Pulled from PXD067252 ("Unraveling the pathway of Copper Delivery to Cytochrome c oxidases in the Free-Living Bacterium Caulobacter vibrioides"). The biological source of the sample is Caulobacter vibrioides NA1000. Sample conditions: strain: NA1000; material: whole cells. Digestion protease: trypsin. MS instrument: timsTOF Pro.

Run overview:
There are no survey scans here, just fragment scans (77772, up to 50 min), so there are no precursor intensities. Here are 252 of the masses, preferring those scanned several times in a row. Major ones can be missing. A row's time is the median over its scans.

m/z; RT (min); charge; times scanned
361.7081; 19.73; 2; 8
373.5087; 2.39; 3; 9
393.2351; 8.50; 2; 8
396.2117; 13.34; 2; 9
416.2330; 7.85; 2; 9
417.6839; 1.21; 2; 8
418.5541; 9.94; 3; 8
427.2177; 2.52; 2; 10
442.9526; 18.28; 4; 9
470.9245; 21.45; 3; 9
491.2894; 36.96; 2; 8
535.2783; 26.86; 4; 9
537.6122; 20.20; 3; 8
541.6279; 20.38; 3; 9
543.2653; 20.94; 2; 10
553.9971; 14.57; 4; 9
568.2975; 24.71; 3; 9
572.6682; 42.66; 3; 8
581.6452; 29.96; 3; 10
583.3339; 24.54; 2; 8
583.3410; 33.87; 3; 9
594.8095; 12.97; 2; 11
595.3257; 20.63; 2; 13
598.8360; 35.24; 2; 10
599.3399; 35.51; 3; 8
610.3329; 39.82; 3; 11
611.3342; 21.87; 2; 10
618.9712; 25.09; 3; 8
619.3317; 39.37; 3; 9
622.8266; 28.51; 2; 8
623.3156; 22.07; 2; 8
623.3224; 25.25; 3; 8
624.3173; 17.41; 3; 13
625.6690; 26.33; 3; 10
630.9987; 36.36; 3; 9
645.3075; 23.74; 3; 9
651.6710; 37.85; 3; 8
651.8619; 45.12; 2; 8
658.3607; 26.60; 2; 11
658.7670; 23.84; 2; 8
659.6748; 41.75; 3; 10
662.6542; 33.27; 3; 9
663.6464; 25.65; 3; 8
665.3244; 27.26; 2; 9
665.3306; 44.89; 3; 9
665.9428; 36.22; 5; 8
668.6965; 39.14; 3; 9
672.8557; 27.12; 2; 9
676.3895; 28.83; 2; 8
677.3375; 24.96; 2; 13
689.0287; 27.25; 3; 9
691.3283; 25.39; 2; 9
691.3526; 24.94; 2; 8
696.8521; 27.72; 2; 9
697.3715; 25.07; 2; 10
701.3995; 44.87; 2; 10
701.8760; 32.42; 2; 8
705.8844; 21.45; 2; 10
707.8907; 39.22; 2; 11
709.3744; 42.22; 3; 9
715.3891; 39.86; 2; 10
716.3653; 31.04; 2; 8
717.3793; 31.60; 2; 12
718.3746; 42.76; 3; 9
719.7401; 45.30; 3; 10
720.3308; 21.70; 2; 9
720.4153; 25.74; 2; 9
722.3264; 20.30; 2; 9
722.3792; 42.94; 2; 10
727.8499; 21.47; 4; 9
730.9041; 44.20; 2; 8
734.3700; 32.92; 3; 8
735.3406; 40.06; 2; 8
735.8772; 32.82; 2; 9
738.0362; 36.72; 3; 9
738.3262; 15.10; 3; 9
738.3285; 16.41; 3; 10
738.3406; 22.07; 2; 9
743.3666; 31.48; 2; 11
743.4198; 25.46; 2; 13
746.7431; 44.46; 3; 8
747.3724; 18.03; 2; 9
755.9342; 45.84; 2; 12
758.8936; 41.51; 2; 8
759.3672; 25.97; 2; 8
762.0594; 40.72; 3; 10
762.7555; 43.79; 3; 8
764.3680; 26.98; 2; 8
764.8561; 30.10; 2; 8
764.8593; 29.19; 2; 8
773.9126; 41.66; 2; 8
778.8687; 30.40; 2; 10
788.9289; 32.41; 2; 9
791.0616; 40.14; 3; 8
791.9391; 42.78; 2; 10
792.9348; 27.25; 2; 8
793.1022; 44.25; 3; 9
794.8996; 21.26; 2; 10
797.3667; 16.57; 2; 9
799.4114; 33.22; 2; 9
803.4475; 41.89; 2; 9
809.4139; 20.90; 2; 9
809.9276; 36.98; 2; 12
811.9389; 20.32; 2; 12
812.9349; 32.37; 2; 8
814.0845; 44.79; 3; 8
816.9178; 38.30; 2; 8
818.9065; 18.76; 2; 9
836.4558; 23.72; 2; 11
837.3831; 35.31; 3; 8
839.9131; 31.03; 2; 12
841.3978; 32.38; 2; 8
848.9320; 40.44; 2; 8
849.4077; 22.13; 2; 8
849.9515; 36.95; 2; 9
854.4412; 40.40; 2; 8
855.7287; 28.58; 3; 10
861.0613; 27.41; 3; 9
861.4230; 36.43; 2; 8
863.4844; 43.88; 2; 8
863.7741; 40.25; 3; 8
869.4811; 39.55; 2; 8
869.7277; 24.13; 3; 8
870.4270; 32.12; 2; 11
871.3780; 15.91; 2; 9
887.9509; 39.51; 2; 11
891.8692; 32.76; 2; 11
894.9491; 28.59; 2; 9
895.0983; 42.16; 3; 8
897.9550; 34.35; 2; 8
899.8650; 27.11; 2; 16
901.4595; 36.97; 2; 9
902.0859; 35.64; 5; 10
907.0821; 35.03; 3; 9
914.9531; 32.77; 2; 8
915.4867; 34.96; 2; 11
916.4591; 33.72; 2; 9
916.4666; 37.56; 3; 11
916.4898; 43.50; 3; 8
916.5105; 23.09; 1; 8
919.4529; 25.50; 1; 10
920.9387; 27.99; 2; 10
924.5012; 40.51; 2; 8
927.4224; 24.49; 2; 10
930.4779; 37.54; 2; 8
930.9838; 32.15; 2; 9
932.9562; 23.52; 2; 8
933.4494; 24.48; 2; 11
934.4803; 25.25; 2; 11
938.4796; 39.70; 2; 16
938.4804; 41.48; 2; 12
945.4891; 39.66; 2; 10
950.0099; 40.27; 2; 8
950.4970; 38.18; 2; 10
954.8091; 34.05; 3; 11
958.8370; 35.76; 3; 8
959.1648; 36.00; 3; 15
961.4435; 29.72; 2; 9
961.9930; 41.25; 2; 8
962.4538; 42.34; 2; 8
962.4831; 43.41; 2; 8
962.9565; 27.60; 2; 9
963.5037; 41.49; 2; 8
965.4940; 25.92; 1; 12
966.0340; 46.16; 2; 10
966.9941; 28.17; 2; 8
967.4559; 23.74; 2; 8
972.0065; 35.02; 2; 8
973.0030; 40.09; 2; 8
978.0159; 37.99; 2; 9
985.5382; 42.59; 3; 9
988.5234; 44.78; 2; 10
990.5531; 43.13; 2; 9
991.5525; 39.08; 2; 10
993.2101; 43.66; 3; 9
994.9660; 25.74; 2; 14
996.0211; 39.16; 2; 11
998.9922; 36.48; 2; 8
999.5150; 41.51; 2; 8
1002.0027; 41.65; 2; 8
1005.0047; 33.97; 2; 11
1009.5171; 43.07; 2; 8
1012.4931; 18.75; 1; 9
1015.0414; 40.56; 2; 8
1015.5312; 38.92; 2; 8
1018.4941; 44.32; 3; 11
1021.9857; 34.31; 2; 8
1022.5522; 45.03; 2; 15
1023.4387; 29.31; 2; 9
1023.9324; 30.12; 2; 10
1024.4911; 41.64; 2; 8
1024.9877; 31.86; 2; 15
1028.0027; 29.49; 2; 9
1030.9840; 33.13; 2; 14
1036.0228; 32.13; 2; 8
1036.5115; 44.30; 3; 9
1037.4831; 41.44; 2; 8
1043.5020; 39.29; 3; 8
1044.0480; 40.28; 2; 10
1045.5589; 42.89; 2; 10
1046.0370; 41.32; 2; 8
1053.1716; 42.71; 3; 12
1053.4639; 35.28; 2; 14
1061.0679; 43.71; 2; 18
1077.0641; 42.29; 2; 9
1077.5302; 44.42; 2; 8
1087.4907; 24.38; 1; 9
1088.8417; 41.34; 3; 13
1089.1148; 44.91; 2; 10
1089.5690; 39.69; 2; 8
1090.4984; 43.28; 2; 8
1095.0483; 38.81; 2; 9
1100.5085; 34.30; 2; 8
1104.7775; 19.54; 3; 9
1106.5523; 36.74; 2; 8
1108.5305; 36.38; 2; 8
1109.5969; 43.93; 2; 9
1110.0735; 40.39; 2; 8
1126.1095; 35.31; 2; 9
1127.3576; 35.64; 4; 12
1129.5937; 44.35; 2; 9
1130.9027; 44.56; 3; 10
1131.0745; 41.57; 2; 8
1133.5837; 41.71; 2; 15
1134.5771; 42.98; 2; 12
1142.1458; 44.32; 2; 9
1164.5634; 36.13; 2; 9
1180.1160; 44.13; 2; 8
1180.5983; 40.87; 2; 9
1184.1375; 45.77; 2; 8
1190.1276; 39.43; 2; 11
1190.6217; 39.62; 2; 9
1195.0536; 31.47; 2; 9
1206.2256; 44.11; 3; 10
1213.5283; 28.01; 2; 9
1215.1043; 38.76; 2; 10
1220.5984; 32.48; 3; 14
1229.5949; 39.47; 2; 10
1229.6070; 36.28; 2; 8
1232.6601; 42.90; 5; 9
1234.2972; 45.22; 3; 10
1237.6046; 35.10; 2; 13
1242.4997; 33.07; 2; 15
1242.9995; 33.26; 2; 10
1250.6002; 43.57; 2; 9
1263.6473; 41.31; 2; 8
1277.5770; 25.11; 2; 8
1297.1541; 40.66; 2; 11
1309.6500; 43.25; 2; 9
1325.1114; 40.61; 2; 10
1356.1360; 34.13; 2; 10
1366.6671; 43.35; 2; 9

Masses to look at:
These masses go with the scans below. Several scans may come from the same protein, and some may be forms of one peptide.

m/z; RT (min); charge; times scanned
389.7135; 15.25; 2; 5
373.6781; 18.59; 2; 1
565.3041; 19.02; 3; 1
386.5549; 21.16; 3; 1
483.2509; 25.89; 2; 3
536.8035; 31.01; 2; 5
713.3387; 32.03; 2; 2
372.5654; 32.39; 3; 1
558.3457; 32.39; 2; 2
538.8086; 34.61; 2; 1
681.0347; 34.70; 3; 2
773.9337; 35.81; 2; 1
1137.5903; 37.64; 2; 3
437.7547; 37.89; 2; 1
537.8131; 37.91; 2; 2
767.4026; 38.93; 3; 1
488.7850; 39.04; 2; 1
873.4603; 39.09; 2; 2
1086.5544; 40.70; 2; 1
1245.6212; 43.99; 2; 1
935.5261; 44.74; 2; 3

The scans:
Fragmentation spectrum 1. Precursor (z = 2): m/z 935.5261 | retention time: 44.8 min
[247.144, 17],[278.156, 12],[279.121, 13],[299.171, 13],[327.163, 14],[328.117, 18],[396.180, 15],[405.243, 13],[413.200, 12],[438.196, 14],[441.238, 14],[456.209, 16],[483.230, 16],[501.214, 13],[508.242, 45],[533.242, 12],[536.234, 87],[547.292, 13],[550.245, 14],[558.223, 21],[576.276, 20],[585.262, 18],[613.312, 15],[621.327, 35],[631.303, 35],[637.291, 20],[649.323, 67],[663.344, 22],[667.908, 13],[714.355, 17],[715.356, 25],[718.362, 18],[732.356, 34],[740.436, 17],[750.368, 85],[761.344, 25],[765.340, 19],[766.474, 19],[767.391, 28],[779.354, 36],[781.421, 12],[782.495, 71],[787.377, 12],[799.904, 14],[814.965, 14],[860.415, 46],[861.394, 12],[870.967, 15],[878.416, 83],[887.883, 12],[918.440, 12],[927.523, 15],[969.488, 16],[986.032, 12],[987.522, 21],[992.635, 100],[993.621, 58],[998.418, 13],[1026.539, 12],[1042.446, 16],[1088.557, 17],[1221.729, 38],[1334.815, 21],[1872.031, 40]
Best candidate: GVSEYLTQPLGPLQVIR (0.90)
Source protein: Pilus assembly ATPase CpaE (cpaE, A0A0H3CAK9)
Peak labels: 992.635: y9, 536.234: b5, 750.368: b7, 878.416: b8, 782.495: y7, 649.323: b6, 860.415: b8-H2O, 508.242: a5, 1221.729: y11, 621.327: a6, 631.303: b6-H2O, 732.356: b7-H2O, 1334.815: y12, 740.436: y13-H2O 2+, 1088.557: b10, 327.163: int TQP, 667.908: y12 2+, 861.394: b8-NH3

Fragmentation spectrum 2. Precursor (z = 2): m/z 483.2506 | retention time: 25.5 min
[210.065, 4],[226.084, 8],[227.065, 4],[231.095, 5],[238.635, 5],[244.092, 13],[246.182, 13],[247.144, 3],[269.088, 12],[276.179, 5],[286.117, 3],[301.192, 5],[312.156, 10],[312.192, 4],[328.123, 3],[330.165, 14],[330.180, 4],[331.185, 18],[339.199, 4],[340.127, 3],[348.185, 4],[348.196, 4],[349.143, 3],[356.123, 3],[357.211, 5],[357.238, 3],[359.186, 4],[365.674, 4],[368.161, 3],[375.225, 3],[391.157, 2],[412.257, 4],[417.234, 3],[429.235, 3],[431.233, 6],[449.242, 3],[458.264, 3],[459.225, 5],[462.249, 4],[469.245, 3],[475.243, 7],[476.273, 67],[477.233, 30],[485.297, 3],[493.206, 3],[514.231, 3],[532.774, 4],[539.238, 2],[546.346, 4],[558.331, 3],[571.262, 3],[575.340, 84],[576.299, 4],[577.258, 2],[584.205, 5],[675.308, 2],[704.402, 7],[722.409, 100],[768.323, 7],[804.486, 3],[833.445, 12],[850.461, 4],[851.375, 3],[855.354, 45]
Best candidate: DQFVTEVK (0.99)
Source protein: NAD(P)H:FMN oxidoreductase family protein (CCNA_01516, A0A0H3C7J6)
Peak labels: 722.409: y6, 575.340: y5, 476.273: y4, 477.233: int FVTE, 330.165: int VTE, 244.092: b2, 246.182: y2, 833.445: y7-NH3, 312.156: int VTE-H2O, 226.084: b2-H2O, 704.402: y6-H2O, 357.211: y3-H2O, 231.095: int TE, 227.065: b2-NH3, 850.461: y7, 247.144: int FV, 429.235: int VTEV, 375.225: y3, 458.264: y4-H2O, 391.157: b3

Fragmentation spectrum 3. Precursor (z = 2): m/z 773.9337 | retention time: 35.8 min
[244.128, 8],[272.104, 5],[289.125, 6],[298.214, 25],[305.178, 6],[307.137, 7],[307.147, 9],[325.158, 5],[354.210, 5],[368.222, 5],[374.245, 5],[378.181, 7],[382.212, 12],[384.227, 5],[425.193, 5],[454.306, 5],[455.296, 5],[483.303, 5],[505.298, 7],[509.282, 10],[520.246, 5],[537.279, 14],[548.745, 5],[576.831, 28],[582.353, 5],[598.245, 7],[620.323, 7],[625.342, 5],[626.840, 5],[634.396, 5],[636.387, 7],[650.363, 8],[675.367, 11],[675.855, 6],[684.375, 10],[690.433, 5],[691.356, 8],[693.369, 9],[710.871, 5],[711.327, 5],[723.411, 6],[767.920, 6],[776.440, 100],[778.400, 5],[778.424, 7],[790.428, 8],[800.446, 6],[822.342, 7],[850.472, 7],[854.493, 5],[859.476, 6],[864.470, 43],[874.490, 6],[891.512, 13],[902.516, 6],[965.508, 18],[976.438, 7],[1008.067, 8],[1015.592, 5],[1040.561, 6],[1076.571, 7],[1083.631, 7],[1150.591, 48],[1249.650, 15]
Best candidate: VVVVGQTNDIALYR (0.90)
Source protein: Pilus assembly ATPase CpaE (cpaE, A0A0H3CAK9)
Peak labels: 1150.591: y10, 864.470: y7, 298.214: b3, 965.508: y8, 1249.650: y11, 582.353: b6, 384.227: int VVGQ, 625.342: y11 2+, 454.306: b5

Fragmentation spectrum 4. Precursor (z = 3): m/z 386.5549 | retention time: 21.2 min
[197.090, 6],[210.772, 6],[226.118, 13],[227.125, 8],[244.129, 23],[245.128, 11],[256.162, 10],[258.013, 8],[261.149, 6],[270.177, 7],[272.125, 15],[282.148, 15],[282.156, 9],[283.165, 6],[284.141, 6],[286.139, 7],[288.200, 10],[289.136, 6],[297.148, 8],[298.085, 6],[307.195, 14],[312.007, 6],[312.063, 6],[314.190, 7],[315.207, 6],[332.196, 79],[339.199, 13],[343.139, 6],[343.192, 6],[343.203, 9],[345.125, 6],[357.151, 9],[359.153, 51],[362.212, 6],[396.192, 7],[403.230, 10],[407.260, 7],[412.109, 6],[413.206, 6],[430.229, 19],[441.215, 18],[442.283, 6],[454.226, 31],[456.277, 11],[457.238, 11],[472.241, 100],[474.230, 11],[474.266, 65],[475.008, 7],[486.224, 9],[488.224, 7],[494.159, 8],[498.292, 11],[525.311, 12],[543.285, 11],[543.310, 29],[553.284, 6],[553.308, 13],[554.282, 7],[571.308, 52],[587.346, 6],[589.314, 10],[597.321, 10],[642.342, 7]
Best candidate: LDKDVIAAANK (0.99)
Source protein: D-3-phosphoglycerate dehydrogenase (CCNA_03322, A0A0H3CCT7)
Peak labels: 472.241: b4, 332.196: y3, 474.266: y5, 571.308: b5, 359.153: int DKD, 454.226: b4-H2O, 543.310: a5, 244.129: y2-NH3, 339.199: b3-H2O, 456.277: y9-H2O 2+, 457.238: y5-NH3, 403.230: y4, 554.282: b5-NH3, 587.346: y6

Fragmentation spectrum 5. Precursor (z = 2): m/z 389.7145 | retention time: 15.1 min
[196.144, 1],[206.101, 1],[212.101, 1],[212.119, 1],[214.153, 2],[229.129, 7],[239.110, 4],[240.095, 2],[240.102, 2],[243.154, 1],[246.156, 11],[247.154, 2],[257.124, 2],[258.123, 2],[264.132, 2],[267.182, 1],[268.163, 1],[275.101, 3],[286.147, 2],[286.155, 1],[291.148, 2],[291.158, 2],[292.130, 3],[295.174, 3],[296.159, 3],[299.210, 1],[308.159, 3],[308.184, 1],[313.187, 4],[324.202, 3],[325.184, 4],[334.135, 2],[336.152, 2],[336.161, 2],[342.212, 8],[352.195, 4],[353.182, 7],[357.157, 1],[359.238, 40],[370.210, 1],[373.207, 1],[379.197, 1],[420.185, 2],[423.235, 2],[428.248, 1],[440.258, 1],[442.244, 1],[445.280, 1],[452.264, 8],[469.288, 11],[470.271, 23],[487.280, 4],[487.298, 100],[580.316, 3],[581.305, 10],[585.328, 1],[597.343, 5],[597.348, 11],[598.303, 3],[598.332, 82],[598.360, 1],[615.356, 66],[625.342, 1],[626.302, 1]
Best candidate: GAYAGLAR (0.70); another sequence or form (0.30)
Source protein: a variant or close relative of Phosphoglycerate mutase family protein (CCNA_01413, A0A0H3C7A6), if the peptide is right
Peak labels: 487.298: y5, 359.238: y3, 470.271: y5-NH3, 246.156: y2, 342.212: y3-NH3, 229.129: y2-NH3, 313.187: int AGLA, 292.130: b3, 264.132: a3, 420.185: b5

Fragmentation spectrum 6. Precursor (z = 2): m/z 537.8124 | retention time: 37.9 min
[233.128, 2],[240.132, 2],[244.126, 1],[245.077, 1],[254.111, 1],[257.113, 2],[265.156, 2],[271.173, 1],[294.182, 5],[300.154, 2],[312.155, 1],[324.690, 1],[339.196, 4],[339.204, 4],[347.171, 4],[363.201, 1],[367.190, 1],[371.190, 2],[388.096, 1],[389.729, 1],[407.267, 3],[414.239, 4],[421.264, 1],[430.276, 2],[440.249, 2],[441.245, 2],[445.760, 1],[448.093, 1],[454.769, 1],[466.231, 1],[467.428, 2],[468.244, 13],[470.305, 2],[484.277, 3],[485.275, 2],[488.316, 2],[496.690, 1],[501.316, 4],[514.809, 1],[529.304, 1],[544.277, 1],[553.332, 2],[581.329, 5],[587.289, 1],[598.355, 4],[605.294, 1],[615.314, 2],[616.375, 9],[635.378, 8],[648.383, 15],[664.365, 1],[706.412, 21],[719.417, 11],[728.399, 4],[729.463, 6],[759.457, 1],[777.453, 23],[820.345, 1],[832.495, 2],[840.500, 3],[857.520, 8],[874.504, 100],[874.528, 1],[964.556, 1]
Best candidate: LSPAAVEIFK (0.99)
Source protein: D-3-phosphoglycerate dehydrogenase (CCNA_03322, A0A0H3CCT7)
Peak labels: 874.504: y8, 777.453: y7, 706.412: y6, 468.244: int PAAVE, 635.378: y5, 294.182: y2, 581.329: int PAAVEI, 339.204: int PAAV, 407.267: y3, 371.190: int AAVE, 440.249: b5, 300.154: int AVE, 529.304: prec-NH3 2+

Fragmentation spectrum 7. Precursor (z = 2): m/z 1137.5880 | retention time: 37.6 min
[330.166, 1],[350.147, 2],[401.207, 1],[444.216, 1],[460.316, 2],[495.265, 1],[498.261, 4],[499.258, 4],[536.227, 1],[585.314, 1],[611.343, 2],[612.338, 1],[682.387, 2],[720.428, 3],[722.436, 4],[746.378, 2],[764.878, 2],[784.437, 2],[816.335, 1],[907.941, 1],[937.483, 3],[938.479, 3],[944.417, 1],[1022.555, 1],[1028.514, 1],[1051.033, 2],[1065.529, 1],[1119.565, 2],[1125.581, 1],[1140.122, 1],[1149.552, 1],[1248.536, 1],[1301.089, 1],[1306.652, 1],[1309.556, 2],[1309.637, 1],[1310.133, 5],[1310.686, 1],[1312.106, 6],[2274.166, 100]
Best candidate: LSEAPIATDQVEYHPYLSLK (0.90)
Source protein: 2,5-diketo-D-gluconic acid reductase (CCNA_03541, A0A0H3CDD0)
Peak labels: 2274.166: prec, 498.261: b5, 720.428: y6, 937.483: y16 2+, 460.316: y4, 682.387: b7, 611.343: b6, 746.378: y12 2+, 401.207: b4, 907.941: b16 2+, 1028.514: y18-H2O 2+, 330.166: b3, 1125.581: b11

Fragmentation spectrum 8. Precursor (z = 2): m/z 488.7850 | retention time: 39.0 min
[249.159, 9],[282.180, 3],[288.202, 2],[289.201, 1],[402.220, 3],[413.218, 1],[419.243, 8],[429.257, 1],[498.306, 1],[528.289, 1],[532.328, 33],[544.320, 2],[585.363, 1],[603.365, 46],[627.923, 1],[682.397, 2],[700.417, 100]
Best candidate: YIPALMLR (0.99)
Source protein: Glycosyl transferase family protein (CCNA_00502, A0A0H3C700)
Peak labels: 700.417: y6, 603.365: y5, 532.328: y4, 249.159: a2, 419.243: y3, 282.180: int IPA, 402.220: y3-NH3, 288.202: y2

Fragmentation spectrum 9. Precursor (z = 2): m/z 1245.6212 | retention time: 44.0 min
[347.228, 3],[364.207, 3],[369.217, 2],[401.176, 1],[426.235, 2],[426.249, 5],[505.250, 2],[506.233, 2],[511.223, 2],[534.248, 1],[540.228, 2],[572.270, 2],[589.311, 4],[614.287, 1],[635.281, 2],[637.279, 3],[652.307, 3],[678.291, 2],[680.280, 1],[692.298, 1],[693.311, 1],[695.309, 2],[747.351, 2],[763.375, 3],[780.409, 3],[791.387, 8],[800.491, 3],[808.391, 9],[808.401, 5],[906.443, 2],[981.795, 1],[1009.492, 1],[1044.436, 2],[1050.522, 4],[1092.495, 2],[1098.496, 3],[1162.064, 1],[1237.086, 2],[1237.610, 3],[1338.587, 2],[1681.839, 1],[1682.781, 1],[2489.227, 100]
Best candidate: not identified
Some peaks fit a peptide that may have been co-isolated: IGGYNFGVPTYNNSVIGFYGPPR, charge 2, m/z 1245.12; its peaks: 426.249: y4, 589.311: y5, 652.307: b6, 808.401: b8, 1681.839: y15

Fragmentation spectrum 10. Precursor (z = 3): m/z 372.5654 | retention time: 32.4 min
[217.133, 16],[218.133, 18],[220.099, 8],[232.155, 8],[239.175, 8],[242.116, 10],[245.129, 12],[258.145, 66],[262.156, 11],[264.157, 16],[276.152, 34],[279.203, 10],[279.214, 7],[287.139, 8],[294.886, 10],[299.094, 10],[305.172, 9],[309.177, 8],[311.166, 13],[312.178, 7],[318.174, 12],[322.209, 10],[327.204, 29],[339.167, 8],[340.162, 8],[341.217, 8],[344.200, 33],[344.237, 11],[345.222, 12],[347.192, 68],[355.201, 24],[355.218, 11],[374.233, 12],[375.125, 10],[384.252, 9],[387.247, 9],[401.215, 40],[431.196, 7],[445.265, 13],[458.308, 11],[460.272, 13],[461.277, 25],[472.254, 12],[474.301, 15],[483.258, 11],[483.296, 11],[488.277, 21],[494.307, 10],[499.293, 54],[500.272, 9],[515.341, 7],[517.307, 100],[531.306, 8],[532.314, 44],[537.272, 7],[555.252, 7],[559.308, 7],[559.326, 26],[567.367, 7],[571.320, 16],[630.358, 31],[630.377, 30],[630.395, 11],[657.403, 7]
Best candidate: LKPFVALAEK (0.99)
Source protein: D-3-phosphoglycerate dehydrogenase (CCNA_03322, A0A0H3CCT7)
Peak labels: 347.192: y3, 258.145: y2-H2O, 276.152: y2, 630.377: y6, 460.272: y4, 322.209: b3-NH3, 531.306: y5

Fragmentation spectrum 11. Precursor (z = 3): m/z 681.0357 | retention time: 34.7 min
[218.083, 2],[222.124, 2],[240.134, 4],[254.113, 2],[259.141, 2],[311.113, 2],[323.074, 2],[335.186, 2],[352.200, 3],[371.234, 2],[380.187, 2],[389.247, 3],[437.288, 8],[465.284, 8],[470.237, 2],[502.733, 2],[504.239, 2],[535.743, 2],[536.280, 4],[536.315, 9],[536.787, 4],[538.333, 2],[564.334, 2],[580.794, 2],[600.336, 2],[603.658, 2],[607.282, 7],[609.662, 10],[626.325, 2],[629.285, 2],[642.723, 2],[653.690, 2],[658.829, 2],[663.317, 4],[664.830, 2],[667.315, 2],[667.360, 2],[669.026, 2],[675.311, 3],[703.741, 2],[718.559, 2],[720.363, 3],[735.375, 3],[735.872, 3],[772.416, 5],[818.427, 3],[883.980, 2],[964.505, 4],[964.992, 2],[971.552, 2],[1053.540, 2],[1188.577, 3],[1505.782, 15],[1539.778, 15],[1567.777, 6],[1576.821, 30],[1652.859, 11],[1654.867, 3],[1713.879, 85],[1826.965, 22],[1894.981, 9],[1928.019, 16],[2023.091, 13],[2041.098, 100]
Best candidate: ITIHAFC(cam)ARPETAALIEK (0.99)
Source protein: Pilus assembly ATPase CpaE (cpaE, A0A0H3CAK9)
Peak labels: 2041.098: prec, 1713.879: y15, 1576.821: y14, 1826.965: y16, 1928.019: y17, 1505.782: y13, 1539.778: b14, 1652.859: b15, 609.662: y16 3+, 536.315: b5, 1894.981: b17, 465.284: b4, 437.288: a4, 964.505: y17 2+, 352.200: int TIH, 818.427: b15-NH3 2+, 389.247: y3, 971.552: y9, 564.334: y10 2+, 371.234: y3-H2O, 1053.540: b9-NH3

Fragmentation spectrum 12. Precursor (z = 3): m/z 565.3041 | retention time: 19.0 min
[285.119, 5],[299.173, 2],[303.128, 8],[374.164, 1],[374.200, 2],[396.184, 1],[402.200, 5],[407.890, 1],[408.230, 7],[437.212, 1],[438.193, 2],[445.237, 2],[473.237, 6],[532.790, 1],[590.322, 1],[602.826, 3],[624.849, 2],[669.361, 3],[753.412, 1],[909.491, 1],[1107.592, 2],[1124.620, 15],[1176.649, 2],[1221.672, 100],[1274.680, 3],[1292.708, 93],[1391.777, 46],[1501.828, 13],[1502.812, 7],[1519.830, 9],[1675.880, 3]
Best candidate: SSQVAPPTTRPTPQAR (0.90)
Source protein: Pilus assembly ATPase CpaE (cpaE, A0A0H3CAK9)
Peak labels: 1221.672: y11, 1292.708: y12, 1391.777: y13, 1124.620: y10, 1501.828: y14-H2O, 1519.830: y14, 303.128: b3, 1502.812: y14-NH3, 473.237: b5, 285.119: b3-H2O, 402.200: b4, 669.361: y6, 602.826: y11-NH3 2+, 1274.680: y12-H2O, 1107.592: y10-NH3, 299.173: int QVA, 909.491: y8-NH3

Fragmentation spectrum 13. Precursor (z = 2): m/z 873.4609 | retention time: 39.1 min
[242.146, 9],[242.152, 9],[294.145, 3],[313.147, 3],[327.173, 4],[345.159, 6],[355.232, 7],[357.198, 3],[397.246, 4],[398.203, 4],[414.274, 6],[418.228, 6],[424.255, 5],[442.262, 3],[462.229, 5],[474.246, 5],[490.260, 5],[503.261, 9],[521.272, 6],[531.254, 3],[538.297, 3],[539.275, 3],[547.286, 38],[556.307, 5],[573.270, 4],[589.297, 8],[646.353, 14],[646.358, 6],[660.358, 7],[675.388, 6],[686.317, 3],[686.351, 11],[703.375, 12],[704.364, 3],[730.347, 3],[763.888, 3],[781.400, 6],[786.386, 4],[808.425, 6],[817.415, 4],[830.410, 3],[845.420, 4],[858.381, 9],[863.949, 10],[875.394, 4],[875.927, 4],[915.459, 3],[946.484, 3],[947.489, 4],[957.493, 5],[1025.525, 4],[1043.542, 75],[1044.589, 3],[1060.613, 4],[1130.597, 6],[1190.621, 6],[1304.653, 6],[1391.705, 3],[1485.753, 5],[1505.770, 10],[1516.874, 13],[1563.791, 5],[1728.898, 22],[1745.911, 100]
Best candidate: AIGLSNFPSAQLEEAAK (0.99)
Source protein: 2,5-diketo-D-gluconic acid reductase (CCNA_03541, A0A0H3CDD0)
Peak labels: 1745.911: prec, 1043.542: y10, 703.375: b7, 686.351: b7-NH3, 242.152: b3, 355.232: b4, 660.358: y6, 418.228: y4, 781.400: y15 2+, 1304.653: y12, 414.274: a5, 1190.621: y11, 675.388: a7, 556.307: b6, 424.255: b5-H2O, 1025.525: y10-H2O, 442.262: b5, 1391.705: y13, 946.484: y9, 538.297: b6-H2O, 539.275: b6-NH3

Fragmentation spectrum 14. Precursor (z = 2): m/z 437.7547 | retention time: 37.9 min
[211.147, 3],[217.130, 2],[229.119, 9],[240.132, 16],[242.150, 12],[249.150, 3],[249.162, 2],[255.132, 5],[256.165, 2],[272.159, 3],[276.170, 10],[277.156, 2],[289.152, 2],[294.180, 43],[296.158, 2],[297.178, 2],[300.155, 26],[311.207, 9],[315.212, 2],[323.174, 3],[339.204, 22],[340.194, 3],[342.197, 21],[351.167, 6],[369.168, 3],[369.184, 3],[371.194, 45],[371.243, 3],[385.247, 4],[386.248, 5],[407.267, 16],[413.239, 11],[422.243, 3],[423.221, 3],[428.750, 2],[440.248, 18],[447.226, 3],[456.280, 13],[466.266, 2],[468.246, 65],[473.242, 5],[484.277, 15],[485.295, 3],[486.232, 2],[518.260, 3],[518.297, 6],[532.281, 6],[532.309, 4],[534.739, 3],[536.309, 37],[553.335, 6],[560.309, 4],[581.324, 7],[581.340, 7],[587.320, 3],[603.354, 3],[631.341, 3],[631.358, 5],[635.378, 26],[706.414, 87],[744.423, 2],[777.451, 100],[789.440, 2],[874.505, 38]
Against scan 6, this peptide measures about 200.12 Da lighter. The peaks in common include scan 6's y2, y3, y5, y6 and y7. Moved by the same mass: scan 6's b5 to 240.132 (b3 here).
Best candidate: PAAVEIFK (0.99)
Source protein: D-3-phosphoglycerate dehydrogenase (CCNA_03322, A0A0H3CCT7)
Peak labels: 777.451: y7, 706.414: y6, 468.246: b5, 371.194: int AAVE, 294.180: y2, 874.505: prec, 536.309: y4, 300.155: int AVE, 635.378: y5, 339.204: b4, 440.248: a5, 240.132: b3, 407.267: y3, 242.150: int AAV, 413.239: int AVEI, 276.170: y2-H2O, 311.207: a4, 229.119: int VE, 581.324: b6, 553.335: a6, 518.297: y4-H2O, 428.750: prec-H2O 2+, 277.156: y2-NH3

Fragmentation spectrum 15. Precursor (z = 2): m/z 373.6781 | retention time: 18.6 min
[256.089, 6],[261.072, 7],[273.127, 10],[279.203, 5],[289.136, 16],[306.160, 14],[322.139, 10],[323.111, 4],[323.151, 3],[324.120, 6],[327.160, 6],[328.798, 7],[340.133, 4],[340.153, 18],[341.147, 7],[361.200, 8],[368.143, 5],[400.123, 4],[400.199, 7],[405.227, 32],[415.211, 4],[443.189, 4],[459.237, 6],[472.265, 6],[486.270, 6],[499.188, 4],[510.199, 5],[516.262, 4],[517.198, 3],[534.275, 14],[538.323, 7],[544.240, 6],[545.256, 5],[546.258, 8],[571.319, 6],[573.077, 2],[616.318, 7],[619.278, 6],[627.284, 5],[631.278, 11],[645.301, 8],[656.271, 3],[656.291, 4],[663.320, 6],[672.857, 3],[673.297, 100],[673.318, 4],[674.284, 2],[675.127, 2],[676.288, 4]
Best candidate: no peptide assigned

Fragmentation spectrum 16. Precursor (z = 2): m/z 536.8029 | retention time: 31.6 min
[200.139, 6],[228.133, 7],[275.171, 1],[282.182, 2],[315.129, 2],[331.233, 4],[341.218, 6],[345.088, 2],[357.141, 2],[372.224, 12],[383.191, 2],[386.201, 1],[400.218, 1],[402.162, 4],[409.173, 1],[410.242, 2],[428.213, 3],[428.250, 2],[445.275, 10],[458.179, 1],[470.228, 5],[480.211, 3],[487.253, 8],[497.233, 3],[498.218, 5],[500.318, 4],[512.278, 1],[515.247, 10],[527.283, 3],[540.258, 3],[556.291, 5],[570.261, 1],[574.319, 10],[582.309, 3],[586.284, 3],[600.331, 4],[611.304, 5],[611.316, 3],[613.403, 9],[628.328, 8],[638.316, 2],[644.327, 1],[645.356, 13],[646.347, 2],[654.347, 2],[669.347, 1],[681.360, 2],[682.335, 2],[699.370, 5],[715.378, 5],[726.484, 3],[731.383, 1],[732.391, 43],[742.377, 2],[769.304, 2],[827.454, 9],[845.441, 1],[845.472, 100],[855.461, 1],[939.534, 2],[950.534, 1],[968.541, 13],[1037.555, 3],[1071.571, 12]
Best candidate: NILSAENLAK (0.99)
Source protein: D-3-phosphoglycerate dehydrogenase (CCNA_03322, A0A0H3CCT7)
Peak labels: 845.472: y8, 732.391: y7, 645.356: y6, 445.275: y4, 574.319: y5, 827.454: y8-H2O, 628.328: b6, 228.133: b2, 341.218: b3, 200.139: a2, 611.304: b6-NH3, 402.162: int SAEN, 600.331: a6, 331.233: y3, 428.213: int AENL, 428.250: b4, 315.129: int AEN, 410.242: b4-H2O, 742.377: b7, 855.461: b8

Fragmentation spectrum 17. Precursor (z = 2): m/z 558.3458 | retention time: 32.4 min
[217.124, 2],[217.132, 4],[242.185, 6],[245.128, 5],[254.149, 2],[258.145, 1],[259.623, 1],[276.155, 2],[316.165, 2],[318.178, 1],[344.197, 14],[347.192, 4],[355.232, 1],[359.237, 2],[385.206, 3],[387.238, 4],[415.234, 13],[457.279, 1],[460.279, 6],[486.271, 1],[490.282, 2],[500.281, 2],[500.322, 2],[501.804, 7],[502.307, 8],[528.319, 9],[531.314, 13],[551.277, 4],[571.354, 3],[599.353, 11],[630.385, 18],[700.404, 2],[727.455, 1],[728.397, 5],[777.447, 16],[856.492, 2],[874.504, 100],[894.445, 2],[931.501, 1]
Same neutral mass as scan 10, in a different charge state and at about the same time. Shared peaks include scan 10's y2, y3, y4, y5 and y6.
Best candidate: LKPFVALAEK (0.99)
Source protein: D-3-phosphoglycerate dehydrogenase (CCNA_03322, A0A0H3CCT7)
Peak labels: 874.504: y8, 630.385: y6, 777.447: y7, 344.197: int PFV, 531.314: y5, 415.234: int PFVA, 599.353: int PFVALA, 528.319: int PFVAL, 502.307: y9 2+ 13C, 501.804: y9 2+, 242.185: b2, 460.279: y4, 245.128: int PF, 347.192: y3, 217.132: int PF-CO, 385.206: int ALAE, 276.155: y2, 856.492: y8-H2O, 355.232: int VALA, 258.145: y2-H2O

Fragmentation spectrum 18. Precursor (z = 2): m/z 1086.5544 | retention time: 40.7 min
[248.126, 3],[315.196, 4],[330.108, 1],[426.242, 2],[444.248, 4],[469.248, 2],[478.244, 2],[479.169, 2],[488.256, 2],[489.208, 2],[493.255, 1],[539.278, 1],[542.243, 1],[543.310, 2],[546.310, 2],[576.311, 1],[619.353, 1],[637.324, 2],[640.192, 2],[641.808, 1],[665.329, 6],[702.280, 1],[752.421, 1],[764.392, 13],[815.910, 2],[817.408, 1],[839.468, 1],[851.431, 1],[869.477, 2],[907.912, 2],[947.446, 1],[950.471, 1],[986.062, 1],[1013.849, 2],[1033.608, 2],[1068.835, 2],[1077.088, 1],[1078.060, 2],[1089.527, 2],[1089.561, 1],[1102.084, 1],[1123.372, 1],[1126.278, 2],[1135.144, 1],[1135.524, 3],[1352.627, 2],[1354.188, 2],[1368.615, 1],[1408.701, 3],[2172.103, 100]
Best candidate: LLDEGHVGGAAFDVFTVEPAK (0.85); another sequence or form (0.15)
Source protein: D-3-phosphoglycerate dehydrogenase (CCNA_03322, A0A0H3CCT7)
Peak labels: 2172.103: prec, 764.392: b7, 665.329: b6, 444.248: y4, 1408.701: y14, 543.310: y5, 426.242: y4-H2O, 1078.060: prec-NH3 2+, 851.431: y17 2+, 641.808: b13 2+

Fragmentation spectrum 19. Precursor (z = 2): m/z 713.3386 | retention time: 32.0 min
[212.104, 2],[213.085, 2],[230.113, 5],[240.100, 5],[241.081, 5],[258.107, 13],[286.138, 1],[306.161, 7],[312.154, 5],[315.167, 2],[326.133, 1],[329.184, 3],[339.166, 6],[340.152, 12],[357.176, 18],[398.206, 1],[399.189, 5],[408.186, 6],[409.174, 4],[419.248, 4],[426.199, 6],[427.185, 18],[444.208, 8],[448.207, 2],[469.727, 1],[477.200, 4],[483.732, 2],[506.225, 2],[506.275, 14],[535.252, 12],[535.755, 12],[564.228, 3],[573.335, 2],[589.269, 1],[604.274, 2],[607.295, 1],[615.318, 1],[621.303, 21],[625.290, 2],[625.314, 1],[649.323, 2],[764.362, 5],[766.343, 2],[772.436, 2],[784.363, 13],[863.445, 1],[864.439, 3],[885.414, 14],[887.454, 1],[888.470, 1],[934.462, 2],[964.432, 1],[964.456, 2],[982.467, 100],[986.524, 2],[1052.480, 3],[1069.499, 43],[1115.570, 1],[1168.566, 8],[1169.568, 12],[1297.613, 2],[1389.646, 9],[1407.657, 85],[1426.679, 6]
Best candidate: QEVSPTYDSLMR (0.99)
Source protein: D-3-phosphoglycerate dehydrogenase (CCNA_03322, A0A0H3CCT7)
Peak labels: 982.467: y8, 1069.499: y9, 621.303: y5, 427.185: b4-NH3, 357.176: b3, 885.414: y7, 506.275: y4, 784.363: y6, 258.107: b2, 535.755: y9 2+ 13C, 535.252: y9 2+, 340.152: b3-NH3, 444.208: b4, 1168.566: y10, 306.161: y2, 339.166: b3-H2O, 426.199: b4-H2O, 241.081: b2-NH3, 230.113: a2, 240.100: b2-H2O, 477.200: int PTYD, 419.248: y3, 329.184: a3, 1052.480: y9-NH3, 564.228: int PTYDS, 1297.613: y11, 604.274: y5-NH3, 964.456: y8-H2O, 625.290: b6-NH3, 286.138: int SPT

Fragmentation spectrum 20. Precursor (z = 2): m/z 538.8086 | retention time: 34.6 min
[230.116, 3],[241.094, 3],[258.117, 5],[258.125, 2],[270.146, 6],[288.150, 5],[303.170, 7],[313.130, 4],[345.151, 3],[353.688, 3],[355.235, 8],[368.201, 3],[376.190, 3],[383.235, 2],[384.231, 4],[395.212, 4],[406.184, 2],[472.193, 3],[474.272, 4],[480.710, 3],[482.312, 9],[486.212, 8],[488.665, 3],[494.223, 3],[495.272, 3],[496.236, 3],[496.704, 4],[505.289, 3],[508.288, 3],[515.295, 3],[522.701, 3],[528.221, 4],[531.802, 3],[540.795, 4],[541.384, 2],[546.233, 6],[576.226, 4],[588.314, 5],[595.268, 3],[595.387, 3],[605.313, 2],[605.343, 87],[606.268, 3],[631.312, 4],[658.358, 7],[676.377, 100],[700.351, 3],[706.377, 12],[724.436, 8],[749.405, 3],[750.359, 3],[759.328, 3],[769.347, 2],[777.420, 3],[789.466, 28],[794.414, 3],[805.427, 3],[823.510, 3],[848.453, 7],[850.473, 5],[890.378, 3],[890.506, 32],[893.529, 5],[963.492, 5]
Best candidate: SVTIAPLGYR (0.99)
Source protein: NAD(P)H:FMN oxidoreductase family protein (CCNA_01516, A0A0H3C7J6)
Peak labels: 676.377: y6, 605.343: y5, 890.506: y8, 789.466: y7, 303.170: y5 2+, 270.146: b3-H2O, 588.314: y5-NH3, 288.150: b3, 508.288: y4, 383.235: b4-H2O

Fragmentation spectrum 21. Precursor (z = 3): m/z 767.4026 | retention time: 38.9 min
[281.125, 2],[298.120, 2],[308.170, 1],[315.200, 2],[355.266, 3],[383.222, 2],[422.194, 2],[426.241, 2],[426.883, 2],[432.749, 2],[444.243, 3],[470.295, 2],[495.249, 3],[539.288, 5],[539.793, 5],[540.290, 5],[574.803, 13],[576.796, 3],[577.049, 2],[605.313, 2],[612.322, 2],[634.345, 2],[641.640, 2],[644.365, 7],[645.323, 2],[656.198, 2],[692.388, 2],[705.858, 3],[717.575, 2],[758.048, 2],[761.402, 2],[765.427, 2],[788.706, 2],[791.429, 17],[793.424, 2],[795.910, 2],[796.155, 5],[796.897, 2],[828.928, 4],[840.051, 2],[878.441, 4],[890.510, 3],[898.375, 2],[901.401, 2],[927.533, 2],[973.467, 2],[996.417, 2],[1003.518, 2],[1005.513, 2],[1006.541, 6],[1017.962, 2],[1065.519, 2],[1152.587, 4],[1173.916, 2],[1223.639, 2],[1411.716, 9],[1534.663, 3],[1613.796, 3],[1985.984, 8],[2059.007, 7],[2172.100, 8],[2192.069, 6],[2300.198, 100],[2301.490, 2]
Best candidate: KLLDEGHVGGAAFDVFVTEPAK (0.50); KLLDEGHVGGAAFDVFTVEPAK (0.45)
Source protein: a variant or close relative of D-3-phosphoglycerate dehydrogenase (CCNA_03322, A0A0H3CCT7), if the peptide is right
Peak labels under the best match: 2300.198: prec, 791.429: y7, 574.803: b12 2+, 1985.984: b19, 2172.100: y21, 644.365: y6, 2059.007: y20, 1006.541: b10, 540.290: b11 2+ 13C2, 539.793: b11 2+ 13C, 539.288: b11 2+, 1152.587: y10, 828.928: b16 2+, 878.441: b17 2+, 705.858: b14 2+, 890.510: y8, 355.266: b3, 495.249: b10-NH3 2+, 576.796: y10 2+, 444.243: y4, 761.402: prec-H2O 3+, 1223.639: y11, 793.424: b7, 315.200: y3, 765.427: a7, 470.295: b4, 612.322: y11 2+, 973.467: y19 2+, 426.241: y4-H2O, 1005.513: y9

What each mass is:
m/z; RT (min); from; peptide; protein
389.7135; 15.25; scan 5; GAYAGLAR (uncertain); a variant or close relative of Phosphoglycerate mutase family protein (A0A0H3C7A6), if the peptide is right
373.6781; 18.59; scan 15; no label; -
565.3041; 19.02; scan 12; SSQVAPPTTRPTPQAR; cpaE
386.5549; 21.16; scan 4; LDKDVIAAANK; D-3-phosphoglycerate dehydrogenase (A0A0H3CCT7)
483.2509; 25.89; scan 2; DQFVTEVK; NAD(P)H:FMN oxidoreductase family protein (A0A0H3C7J6)
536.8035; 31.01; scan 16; NILSAENLAK; D-3-phosphoglycerate dehydrogenase (A0A0H3CCT7)
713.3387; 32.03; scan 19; QEVSPTYDSLMR; D-3-phosphoglycerate dehydrogenase (A0A0H3CCT7)
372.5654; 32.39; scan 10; LKPFVALAEK; D-3-phosphoglycerate dehydrogenase (A0A0H3CCT7)
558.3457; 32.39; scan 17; LKPFVALAEK; D-3-phosphoglycerate dehydrogenase (A0A0H3CCT7)
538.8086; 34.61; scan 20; SVTIAPLGYR; NAD(P)H:FMN oxidoreductase family protein (A0A0H3C7J6)
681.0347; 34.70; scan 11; ITIHAFC(cam)ARPETAALIEK; cpaE
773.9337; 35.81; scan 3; VVVVGQTNDIALYR; cpaE
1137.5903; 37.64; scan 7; LSEAPIATDQVEYHPYLSLK; 2,5-diketo-D-gluconic acid reductase (A0A0H3CDD0)
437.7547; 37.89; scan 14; PAAVEIFK; D-3-phosphoglycerate dehydrogenase (A0A0H3CCT7)
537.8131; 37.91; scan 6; LSPAAVEIFK; D-3-phosphoglycerate dehydrogenase (A0A0H3CCT7)
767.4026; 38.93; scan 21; KLLDEGHVGGAAFDVFVTEPAK (uncertain); a variant or close relative of D-3-phosphoglycerate dehydrogenase (A0A0H3CCT7), if the peptide is right
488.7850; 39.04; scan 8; YIPALMLR; Glycosyl transferase family protein (A0A0H3C700)
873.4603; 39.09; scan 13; AIGLSNFPSAQLEEAAK; 2,5-diketo-D-gluconic acid reductase (A0A0H3CDD0)
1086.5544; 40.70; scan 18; LLDEGHVGGAAFDVFTVEPAK; D-3-phosphoglycerate dehydrogenase (A0A0H3CCT7)
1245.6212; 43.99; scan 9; no label; -
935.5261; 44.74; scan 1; GVSEYLTQPLGPLQVIR; cpaE

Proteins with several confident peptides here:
- Scans 1, 3, 11 and 12: 4 peptides of Pilus assembly ATPase CpaE (cpaE, A0A0H3CAK9). These scans cover residues 62-77, 127-144, 207-220 and 226-242 of its 517 residues.
- Scans 2 and 20: 2 peptides of NAD(P)H:FMN oxidoreductase family protein (CCNA_01516, A0A0H3C7J6). These scans cover residues 176-185 and 203-210 of its 210 residues.
- Scans 4, 6, 10, 14, 16, 17, 18 and 19: 7 peptides of D-3-phosphoglycerate dehydrogenase (CCNA_03322, A0A0H3CCT7). These scans cover residues 12-21, 56-66, 212-221, 245-265, 326-335 and 404-415 of its 526 residues. Scan 21 may belong here too.
- Scans 7 and 13: 2 peptides of 2,5-diketo-D-gluconic acid reductase (CCNA_03541, A0A0H3CDD0). These scans cover residues 135-171 of its 279 residues.